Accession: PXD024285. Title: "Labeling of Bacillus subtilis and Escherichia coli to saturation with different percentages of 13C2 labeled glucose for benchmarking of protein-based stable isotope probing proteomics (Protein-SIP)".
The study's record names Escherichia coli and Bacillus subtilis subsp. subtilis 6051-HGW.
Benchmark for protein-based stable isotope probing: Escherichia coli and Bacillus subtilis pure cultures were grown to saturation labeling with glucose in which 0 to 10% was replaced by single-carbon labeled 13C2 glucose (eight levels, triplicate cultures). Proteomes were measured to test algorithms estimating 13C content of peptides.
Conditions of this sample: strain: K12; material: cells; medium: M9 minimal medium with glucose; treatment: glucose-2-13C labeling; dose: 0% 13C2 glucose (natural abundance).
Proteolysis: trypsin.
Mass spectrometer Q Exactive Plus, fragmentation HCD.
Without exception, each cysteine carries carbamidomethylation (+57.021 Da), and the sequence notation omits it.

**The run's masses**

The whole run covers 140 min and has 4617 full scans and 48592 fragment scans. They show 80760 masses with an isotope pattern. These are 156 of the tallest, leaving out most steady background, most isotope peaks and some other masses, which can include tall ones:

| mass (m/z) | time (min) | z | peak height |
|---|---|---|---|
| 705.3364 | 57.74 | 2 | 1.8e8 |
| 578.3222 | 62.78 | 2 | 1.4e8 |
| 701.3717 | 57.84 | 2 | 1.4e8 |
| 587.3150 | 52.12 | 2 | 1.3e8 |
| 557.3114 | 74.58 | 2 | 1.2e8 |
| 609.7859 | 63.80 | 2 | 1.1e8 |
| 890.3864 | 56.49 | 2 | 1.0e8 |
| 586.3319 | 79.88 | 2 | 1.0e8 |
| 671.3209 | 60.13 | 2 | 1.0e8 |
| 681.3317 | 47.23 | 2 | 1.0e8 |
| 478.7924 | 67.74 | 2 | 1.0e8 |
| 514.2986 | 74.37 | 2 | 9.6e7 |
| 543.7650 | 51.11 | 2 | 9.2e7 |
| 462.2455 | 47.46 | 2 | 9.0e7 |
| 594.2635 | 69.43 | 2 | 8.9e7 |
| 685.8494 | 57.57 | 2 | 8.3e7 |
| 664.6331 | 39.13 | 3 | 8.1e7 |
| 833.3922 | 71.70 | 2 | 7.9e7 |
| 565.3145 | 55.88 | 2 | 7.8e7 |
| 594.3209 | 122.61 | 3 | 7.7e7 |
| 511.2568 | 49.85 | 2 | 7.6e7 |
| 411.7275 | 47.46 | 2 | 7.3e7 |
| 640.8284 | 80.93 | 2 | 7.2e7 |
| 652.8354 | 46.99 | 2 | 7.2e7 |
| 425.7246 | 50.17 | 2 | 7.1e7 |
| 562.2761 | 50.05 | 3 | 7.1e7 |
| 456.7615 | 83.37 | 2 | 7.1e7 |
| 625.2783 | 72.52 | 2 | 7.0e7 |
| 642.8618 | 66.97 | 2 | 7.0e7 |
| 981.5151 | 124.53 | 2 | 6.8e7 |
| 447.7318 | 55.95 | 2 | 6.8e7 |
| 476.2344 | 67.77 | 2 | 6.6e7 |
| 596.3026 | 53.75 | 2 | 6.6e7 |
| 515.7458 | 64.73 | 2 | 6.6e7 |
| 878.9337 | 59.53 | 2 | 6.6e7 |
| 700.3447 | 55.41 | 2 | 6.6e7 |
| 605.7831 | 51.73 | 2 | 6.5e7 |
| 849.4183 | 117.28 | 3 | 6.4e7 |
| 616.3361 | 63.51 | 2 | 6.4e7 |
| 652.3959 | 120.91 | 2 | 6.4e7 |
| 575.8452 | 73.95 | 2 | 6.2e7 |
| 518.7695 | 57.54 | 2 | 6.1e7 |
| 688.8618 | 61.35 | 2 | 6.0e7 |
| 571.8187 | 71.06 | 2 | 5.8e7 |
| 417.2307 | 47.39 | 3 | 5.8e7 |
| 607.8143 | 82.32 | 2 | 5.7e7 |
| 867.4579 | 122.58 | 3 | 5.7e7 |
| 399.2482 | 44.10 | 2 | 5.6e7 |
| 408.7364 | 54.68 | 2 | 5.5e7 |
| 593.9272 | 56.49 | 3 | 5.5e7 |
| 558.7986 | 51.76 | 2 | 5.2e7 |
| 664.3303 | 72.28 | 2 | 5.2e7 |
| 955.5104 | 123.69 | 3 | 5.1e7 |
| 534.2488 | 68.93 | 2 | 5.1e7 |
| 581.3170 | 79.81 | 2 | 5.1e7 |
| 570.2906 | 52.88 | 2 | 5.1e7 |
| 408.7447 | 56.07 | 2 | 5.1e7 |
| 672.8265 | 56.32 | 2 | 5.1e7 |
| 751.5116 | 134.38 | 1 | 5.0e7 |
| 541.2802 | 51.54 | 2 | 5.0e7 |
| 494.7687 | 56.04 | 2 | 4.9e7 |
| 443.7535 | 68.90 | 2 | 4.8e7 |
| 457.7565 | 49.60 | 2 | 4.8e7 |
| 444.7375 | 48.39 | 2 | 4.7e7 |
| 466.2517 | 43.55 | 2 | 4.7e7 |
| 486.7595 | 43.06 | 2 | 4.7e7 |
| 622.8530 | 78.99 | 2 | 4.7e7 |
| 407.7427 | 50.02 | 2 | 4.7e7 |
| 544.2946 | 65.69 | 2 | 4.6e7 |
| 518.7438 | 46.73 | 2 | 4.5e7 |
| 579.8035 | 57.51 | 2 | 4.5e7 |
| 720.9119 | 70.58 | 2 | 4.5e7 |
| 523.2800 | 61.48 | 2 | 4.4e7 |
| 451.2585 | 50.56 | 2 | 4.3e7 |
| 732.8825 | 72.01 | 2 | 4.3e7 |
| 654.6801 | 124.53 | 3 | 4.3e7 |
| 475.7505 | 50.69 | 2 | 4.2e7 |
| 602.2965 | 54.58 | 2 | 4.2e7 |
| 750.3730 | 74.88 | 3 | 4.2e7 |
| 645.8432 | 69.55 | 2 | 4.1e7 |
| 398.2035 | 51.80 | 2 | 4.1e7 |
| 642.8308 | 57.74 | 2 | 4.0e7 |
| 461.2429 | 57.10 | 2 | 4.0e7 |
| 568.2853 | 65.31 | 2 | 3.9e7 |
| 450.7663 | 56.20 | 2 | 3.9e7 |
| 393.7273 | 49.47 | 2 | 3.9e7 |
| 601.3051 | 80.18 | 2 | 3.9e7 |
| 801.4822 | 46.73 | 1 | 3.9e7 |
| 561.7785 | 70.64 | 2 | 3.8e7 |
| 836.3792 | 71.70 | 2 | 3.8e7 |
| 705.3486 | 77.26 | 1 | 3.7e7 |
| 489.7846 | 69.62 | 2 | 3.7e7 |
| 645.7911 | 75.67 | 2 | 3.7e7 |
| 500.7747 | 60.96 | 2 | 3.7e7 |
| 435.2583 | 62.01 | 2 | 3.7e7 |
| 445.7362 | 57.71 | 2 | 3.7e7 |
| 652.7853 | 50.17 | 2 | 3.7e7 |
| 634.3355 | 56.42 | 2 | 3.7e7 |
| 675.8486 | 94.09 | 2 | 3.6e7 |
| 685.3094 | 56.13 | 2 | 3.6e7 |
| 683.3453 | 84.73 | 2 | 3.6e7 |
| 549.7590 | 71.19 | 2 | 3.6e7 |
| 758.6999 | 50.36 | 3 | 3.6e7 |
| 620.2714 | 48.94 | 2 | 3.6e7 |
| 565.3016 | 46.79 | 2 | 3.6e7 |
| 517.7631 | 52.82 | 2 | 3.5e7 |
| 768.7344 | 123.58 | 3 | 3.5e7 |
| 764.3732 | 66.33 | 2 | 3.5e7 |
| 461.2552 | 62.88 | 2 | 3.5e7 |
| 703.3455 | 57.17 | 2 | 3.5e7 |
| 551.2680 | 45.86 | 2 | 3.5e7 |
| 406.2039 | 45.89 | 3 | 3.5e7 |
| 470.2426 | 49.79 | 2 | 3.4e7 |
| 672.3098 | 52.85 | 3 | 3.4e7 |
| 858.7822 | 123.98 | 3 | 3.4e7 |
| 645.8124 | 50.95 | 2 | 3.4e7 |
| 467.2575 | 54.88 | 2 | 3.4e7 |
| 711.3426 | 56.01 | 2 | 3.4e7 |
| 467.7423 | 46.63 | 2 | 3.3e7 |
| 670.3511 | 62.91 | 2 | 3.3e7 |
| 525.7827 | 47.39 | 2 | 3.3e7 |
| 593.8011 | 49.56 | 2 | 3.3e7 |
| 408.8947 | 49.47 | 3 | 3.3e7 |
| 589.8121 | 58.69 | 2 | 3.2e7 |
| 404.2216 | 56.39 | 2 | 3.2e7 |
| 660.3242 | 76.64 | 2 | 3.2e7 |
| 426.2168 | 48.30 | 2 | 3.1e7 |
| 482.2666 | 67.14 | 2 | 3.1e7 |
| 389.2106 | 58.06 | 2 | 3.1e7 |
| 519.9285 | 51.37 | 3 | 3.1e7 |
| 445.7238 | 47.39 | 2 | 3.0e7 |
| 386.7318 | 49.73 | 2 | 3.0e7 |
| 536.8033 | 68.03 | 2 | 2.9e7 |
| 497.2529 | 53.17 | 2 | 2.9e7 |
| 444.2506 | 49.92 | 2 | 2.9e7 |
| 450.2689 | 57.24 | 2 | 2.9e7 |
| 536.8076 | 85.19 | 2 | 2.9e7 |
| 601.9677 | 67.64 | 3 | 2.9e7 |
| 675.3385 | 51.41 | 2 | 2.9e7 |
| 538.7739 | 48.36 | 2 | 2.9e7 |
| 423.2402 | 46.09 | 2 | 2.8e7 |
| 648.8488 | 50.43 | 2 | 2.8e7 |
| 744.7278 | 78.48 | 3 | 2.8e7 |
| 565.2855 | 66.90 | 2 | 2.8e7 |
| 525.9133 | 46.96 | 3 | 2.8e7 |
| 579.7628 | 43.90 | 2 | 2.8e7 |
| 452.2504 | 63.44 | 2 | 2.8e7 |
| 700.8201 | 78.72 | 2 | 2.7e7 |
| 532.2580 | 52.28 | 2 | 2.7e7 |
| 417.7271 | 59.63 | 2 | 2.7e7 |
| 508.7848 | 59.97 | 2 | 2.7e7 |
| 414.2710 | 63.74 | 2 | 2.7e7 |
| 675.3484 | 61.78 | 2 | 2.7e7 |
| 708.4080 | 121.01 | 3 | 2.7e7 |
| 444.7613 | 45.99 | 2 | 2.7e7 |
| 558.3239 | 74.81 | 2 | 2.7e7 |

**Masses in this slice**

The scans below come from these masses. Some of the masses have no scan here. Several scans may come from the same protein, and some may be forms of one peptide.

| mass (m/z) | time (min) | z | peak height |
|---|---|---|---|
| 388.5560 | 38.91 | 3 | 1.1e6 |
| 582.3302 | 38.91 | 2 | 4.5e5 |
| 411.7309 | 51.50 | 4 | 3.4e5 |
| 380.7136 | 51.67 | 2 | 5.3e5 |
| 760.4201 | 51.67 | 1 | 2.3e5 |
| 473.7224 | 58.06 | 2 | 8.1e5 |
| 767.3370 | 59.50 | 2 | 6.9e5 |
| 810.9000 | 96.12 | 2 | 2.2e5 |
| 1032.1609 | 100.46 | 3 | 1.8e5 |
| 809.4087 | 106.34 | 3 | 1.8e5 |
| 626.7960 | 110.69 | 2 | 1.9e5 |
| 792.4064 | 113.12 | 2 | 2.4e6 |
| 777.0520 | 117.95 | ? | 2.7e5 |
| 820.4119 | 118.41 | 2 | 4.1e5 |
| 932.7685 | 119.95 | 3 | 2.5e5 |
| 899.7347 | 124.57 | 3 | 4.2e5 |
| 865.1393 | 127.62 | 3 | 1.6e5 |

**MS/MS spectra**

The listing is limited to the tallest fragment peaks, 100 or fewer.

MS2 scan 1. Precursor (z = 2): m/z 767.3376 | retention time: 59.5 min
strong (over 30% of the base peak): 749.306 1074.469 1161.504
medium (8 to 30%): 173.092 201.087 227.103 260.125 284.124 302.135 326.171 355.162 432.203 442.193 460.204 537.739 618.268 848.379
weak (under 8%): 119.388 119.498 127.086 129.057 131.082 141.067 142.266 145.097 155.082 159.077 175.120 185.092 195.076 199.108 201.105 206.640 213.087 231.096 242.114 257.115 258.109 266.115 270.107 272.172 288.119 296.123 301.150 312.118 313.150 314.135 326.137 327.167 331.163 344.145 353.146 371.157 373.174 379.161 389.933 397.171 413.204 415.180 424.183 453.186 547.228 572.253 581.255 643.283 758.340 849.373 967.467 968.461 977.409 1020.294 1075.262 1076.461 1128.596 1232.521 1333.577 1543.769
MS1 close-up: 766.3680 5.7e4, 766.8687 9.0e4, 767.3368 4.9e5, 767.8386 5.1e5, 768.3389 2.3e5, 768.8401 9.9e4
Potential peptides:
* AETASPEVMADCPR [firm, 99%]
Fragment assignments:
131.082: AS-28 internal
141.067: AS-18 internal
159.077: AS internal
173.092: a2
175.120: y1
185.092: SP internal
199.108: PE-28 internal
201.087: b2
213.087: ET-18 internal
227.103: PE internal
231.096: ET internal
242.114: TAS-18 internal
260.125: TAS internal
272.172: y2
284.124: b3-18
296.123: SPE-18 internal
302.135: b3
314.135: SPE internal
326.171: PEV internal
355.162: b4-18
373.174: b4
413.204: SPEV internal
415.180: y3-17
432.203: y3
442.193: b5-18
460.204: b5
537.739: y9^2+
547.228: y4
572.253: y10-18^2+
581.255: y10^2+
618.268: y5
749.306: y6
758.340: parent-18^2+
848.379: y7
977.409: y8
1074.469: y9
1161.504: y10
1333.577: y12

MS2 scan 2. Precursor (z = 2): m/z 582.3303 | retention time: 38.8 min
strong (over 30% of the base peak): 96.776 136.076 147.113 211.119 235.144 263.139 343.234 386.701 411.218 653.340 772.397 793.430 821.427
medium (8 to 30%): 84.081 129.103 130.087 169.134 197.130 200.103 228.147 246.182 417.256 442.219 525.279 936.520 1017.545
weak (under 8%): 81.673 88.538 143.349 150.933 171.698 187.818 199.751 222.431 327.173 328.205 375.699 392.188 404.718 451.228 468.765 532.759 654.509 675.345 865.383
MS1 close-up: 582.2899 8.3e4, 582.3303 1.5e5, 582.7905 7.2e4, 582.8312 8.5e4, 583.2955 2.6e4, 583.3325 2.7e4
Potential peptides:
* ARPAEQPAPVK [firm, 99%]
Fragment assignments:
84.081: imm(K-17)
129.103: y1-18
130.087: y1-17
147.113: y1
169.134: PV-28 internal
197.130: PV internal
211.119: b2-17
228.147: b2
246.182: y2
263.139: b5^2+
327.173: b6^2+
343.234: y3
375.699: b7^2+
411.218: b8^2+
451.228: b9-17^2+
468.765: y9^2+
525.279: b5
653.340: b6
793.430: a8
821.427: b8
936.520: y9
1017.545: b10

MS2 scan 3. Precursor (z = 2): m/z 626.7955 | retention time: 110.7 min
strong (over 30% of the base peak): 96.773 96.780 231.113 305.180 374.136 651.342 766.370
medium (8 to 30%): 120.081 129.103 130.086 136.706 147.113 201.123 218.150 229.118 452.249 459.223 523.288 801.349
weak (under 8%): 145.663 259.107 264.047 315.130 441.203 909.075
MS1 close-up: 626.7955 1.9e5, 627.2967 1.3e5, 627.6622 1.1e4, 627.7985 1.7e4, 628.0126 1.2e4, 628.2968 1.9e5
Potential peptides:
* (pyro)-QFDLDQAFSAK [firm, 99%]
Fragment assignments:
120.081: imm(F)
129.103: y1-18
130.086: y1-17
147.113: y1
201.123: y2-17
218.150: y2
229.118: DL internal
231.113: a2
259.107: b2
305.180: y3
315.130: DQA internal
374.136: b3
452.249: y4
523.288: y5
651.342: y6
766.370: y7
801.349: b7

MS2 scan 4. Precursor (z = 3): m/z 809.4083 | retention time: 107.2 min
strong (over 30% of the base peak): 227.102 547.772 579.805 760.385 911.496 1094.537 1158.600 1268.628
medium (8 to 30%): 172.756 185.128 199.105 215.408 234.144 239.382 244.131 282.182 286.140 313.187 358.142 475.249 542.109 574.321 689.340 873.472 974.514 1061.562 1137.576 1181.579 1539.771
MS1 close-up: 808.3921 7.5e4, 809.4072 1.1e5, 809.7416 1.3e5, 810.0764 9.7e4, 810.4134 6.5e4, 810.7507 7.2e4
Potential peptides:
* SEKPAIVGEPEMPSTIADVAQEK [good, 90%]
Fragment assignments:
185.128: AI internal
227.102: EP internal
282.182: PAI internal
286.140: VGE internal
358.142: PEM internal
475.249: y4
574.321: y5
579.805: y11^2+
689.340: y6
760.385: y7
873.472: y8
911.496: b9
974.514: y9
1061.562: y10
1137.576: b11
1158.600: y11
1268.628: b12

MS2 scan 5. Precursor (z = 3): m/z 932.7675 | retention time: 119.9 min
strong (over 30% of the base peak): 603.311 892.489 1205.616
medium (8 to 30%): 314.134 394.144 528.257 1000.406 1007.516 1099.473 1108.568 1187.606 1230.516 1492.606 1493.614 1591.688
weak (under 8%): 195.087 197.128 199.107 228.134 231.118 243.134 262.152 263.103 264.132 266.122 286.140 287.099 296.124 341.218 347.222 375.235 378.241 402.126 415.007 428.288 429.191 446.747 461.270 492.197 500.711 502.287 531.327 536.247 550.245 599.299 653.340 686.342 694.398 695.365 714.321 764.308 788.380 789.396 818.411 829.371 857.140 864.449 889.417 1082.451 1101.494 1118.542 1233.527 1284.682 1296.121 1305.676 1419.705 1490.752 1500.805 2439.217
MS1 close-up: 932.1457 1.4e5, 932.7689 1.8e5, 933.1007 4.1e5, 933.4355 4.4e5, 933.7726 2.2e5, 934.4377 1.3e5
Potential peptides:
* GHAYVADNGDVMFDVPTDPTYGVLSR [firm, 99%]
Fragment assignments:
195.087: b2
197.128: VP internal
199.107: PT internal
231.118: VM internal
262.152: y2
263.103: FD internal
266.122: b3
286.140: VAD internal
287.099: DNG internal
296.124: PTD-18 internal
314.134: PTD internal
375.235: y3
394.144: MFD internal
402.126: DNGD internal
429.191: b4
446.747: y8^2+
492.197: b10-17^2+
500.711: b10^2+
528.257: b5
531.327: y5
550.245: b11^2+
599.299: b6
603.311: y11^2+
694.398: y6
714.321: b7
892.489: y8
1000.406: b10
1007.516: y9
1082.451: b11-17
1099.473: b11
1108.568: y10
1187.606: y11-18
1205.616: y11
1230.516: b12
1419.705: y13
1492.606: b14
1493.614: b14 isotope
1591.688: b15

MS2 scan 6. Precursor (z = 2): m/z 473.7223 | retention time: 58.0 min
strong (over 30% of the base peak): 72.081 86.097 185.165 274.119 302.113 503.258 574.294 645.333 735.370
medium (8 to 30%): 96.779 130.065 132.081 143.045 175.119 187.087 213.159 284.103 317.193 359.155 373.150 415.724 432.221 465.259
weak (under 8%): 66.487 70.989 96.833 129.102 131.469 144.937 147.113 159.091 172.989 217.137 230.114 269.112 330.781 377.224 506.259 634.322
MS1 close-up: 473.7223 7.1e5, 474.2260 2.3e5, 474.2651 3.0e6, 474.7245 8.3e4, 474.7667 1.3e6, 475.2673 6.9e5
Potential peptides:
* DWAAADAAR [firm, 99%]
Fragment assignments:
159.091: imm(W)
175.119: y1
274.119: a2
284.103: b2-18
302.113: b2
317.193: y3
373.150: b3
432.221: y4
503.258: y5
574.294: y6
645.333: y7

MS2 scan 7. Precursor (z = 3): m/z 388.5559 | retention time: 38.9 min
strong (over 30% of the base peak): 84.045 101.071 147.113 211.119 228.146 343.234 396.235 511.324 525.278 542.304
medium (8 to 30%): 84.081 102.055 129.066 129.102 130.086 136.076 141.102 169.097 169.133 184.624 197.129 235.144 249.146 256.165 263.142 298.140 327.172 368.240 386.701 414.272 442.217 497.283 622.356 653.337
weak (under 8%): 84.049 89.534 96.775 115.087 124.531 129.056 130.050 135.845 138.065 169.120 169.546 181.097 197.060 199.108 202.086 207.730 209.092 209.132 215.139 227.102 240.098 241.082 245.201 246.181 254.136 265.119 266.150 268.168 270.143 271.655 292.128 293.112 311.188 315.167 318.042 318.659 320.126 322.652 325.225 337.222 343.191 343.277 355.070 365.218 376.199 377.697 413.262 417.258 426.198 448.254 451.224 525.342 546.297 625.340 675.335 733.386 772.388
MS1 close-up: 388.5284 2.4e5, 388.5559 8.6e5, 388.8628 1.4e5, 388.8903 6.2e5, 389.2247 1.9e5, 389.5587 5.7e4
The same neutral mass as scan 2, at another charge and at about the same time. Recurring here: scan 2's b2, b5, b5^2+, b6, b6^2+, y1, y2 and y3.
Potential peptides:
* ARPAEQPAPVK [firm, 99%]
Fragment assignments:
84.045: imm(E-18)
84.081: imm(K-17)
101.071: imm(Q)
102.055: imm(E)
129.102: y1-18
130.086: y1-17
141.102: PA-28 internal
147.113: y1
169.097: PA internal
169.133: PV-28 internal
197.129: PV internal
211.119: b2-17
228.146: b2
246.181: y2
254.136: b5-18^2+
256.165: y5^2+
263.142: b5^2+
266.150: PAP internal
268.168: APV internal
298.140: PAE internal
318.659: b6-17^2+
325.225: y3-18
327.172: b6^2+
343.234: y3
365.218: PAPV internal
368.240: a4
376.199: y7-17^2+
396.235: b4
414.272: y4
426.198: PAEQ internal
497.283: a5
511.324: y5
525.278: b5
622.356: y6-17
625.340: a6
653.337: b6

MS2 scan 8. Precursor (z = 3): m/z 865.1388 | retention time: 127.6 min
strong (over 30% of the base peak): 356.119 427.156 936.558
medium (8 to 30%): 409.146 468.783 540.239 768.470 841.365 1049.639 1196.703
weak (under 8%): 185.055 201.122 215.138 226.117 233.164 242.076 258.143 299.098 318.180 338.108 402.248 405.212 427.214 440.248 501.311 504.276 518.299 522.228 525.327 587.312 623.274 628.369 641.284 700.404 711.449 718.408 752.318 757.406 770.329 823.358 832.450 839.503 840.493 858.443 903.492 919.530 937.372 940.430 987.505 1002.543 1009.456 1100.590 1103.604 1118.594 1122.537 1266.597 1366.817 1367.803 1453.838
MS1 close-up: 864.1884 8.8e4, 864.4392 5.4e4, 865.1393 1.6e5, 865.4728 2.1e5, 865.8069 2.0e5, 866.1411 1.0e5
Potential peptides:
* SN(-nh3)GGGALTEAVSLSGLFIPAGPIVQVR [fair, 70%]
Fragment assignments:
185.055: b2
201.122: SL internal
215.138: LT internal
226.117: PAG internal
242.076: b3
258.143: AVS internal
299.098: b4
318.180: GLF internal
338.108: b5-18
356.119: b5
402.248: y3
405.212: SGLF internal
409.146: b6-18
427.156: b6
468.783: y9^2+
501.311: y4
522.228: b7-18
525.327: y10^2+
540.239: b7
623.274: b8-18
641.284: b8
711.449: y6
752.318: b9-18
768.470: y7
770.329: b9
823.358: b10-18
839.503: y8
841.365: b10
919.530: y9-17
936.558: y9
940.430: b11
1009.456: b12-18
1049.639: y10
1122.537: b13-18
1196.703: y11
1266.597: b15-18
1366.817: y13
1453.838: y14

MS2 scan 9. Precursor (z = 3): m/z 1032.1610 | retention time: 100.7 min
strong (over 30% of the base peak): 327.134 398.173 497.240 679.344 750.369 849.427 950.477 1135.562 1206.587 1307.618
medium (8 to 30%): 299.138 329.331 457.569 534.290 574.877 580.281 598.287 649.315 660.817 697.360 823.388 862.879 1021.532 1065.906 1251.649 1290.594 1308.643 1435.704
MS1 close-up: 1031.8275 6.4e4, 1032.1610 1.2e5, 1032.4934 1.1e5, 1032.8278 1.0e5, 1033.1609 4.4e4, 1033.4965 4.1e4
Potential peptides: no reliable match
Several fragments fit a peptide of similar m/z: YYAVTVANDGTVTMATGATANATVTDANTTK (3+, m/z 1031.83): b2 327.134, b3 398.173, b4 497.240, y5 534.290, b5 598.287, y6 649.315, b6 697.360, y8 849.427, y9 950.477, y11 1135.562, y15 1435.704

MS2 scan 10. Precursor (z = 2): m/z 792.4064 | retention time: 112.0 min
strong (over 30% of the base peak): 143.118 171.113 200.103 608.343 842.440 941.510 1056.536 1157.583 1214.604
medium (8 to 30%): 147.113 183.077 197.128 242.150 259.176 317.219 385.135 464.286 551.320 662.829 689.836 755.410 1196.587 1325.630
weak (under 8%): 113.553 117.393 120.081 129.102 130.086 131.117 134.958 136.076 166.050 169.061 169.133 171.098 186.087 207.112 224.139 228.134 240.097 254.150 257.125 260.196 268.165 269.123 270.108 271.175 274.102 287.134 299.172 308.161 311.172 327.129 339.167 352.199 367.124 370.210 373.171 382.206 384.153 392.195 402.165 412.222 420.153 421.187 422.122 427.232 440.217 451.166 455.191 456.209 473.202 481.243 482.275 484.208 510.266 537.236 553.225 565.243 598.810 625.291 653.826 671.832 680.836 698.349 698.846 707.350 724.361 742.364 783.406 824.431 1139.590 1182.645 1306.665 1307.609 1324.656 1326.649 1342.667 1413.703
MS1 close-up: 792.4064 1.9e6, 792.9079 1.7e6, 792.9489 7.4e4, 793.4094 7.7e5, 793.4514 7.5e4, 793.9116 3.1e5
Potential peptides:
* GLAQGTDVSFGSFGLK [firm, 99%]
Fragment assignments:
120.081: imm(F)
129.102: y1-18
130.086: y1-17
143.118: a2
147.113: y1
171.113: b2
186.087: QG internal
200.103: AQ internal
224.139: b3-18
242.150: b3
257.125: AQG internal
260.196: y2
269.123: QGT-18 internal
274.102: GTD internal
287.134: QGT internal
317.219: y3
352.199: b4-18
370.210: b4
373.171: GTDV internal
402.165: QGTD internal
427.232: b5
464.286: y4
510.266: b6-18
551.320: y5
608.343: y6
625.291: b7-18
662.829: y13-18^2+
671.832: y13^2+
698.349: y14-18^2+
698.846: y14-17^2+
707.350: y14^2+
724.361: b8-18
755.410: y7
783.406: parent-18^2+
824.431: y8-18
842.440: y8
941.510: y9
1056.536: y10
1157.583: y11
1196.587: y12-18
1214.604: y12
1324.656: y13-18
1325.630: y13-17
1342.667: y13
1413.703: y14

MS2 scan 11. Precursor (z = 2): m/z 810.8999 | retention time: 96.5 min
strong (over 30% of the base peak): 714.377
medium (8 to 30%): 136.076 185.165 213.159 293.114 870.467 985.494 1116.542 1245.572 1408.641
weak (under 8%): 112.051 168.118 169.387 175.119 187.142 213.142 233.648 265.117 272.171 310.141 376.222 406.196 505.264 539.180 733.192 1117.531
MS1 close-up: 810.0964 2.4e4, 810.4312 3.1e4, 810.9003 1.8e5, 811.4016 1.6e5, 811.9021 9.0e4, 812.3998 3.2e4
Potential peptides:
* VLYEMDGVPEELAR [firm, 99%]
Fragment assignments:
136.076: imm(Y)
175.119: y1
185.165: a2
213.159: b2
265.117: YE-28 internal
293.114: YE internal
376.222: b3
406.196: LYE internal
505.264: b4
539.180: YEMD internal
714.377: y6
870.467: y8
985.494: y9
1116.542: y10
1245.572: y11
1408.641: y12

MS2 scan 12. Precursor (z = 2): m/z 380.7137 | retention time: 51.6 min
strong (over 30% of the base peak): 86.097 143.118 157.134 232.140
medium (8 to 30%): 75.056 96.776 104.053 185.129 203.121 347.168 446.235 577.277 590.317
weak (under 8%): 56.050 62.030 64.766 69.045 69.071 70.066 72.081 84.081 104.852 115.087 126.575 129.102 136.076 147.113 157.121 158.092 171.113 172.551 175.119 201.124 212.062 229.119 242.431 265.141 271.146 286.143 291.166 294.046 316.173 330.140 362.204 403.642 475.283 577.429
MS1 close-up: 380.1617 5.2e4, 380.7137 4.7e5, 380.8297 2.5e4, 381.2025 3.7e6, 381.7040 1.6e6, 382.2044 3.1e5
Potential peptides:
* GIDIAGSK [firm, 99%]
Fragment assignments:
84.081: imm(K-17)
86.097: imm(L/I)
129.102: y1-18
143.118: a2
147.113: y1
171.113: b2
286.143: b3
291.166: y3
362.204: y4
475.283: y5
590.317: y6

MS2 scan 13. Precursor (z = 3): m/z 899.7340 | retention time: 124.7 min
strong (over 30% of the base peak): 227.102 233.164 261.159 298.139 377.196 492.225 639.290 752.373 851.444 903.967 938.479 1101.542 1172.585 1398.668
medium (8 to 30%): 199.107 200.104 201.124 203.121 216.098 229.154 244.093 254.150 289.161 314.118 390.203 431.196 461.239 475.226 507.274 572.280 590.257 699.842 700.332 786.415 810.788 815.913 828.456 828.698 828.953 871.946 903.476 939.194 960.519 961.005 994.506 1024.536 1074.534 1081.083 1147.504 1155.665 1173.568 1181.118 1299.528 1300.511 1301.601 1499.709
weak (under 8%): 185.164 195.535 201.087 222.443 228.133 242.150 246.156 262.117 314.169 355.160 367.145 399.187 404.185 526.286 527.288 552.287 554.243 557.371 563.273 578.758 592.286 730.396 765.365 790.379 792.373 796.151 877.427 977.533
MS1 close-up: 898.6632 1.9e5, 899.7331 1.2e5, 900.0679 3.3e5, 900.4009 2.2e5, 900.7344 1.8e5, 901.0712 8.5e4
Potential peptides:
* FIEAMDDDFNTPEAYSVLFDMAR [firm, 99%]
Fragment assignments:
199.107: TP internal
201.087: EA internal
216.098: NT internal
227.102: PE internal
233.164: a2
246.156: y2
261.159: b2
262.117: FN internal
298.139: PEA internal
314.169: IEA internal
377.196: y3
390.203: b3
399.187: TPEA internal
461.239: b4
492.225: y4
592.286: b5
639.290: y5
699.842: y12^2+
752.373: y6
851.444: y7
938.479: y8
1101.542: y9
1172.585: y10
1299.528: b11
1301.601: y11
1398.668: y12
1499.709: y13

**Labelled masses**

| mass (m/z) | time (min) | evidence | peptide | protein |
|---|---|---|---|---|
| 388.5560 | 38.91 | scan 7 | ARPAEQPAPVK | prc |
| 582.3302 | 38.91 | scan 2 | ARPAEQPAPVK | prc |
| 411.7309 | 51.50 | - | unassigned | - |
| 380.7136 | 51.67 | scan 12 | GIDIAGSK | nlpD |
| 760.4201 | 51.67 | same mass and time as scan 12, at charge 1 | GIDIAGSK | nlpD |
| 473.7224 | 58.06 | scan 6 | DWAAADAAR | cysS |
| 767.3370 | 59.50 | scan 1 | AETASPEVMADCPR | gcd |
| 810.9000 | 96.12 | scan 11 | VLYEMDGVPEELAR | rplP |
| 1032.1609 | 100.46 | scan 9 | unassigned | - |
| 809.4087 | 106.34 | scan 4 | SEKPAIVGEPEMPSTIADVAQEK | folC |
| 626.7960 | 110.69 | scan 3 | (pyro)-QFDLDQAFSAK | prc |
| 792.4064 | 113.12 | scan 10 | GLAQGTDVSFGSFGLK | rplP |
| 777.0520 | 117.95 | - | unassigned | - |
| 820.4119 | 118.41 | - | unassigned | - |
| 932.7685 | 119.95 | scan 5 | GHAYVADNGDVMFDVPTDPTYGVLSR | cysS |
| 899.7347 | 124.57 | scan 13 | FIEAMDDDFNTPEAYSVLFDMAR | cysS |
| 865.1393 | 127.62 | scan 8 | SN(-nh3)GGGALTEAVSLSGLFIPAGPIVQVR (uncertain) | prc, if the peptide is right |

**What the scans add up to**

- Scans 2, 3 and 7: 2 peptides of Tail-specific protease (prc, P23865). These scans cover residues 59-69 and 672-682 of its 682 residues. Scan 8 may belong here too.
- Scans 5, 6 and 13: 3 peptides of Cysteine--tRNA ligase (cysS, P21888). These scans cover residues 132-157, 342-364 and 431-439 of its 461 residues.
- Scans 10 and 11: 2 peptides of Large ribosomal subunit protein uL16 (rplP, P0ADY9). These scans cover residues 19-34 and 101-114 of its 136 residues.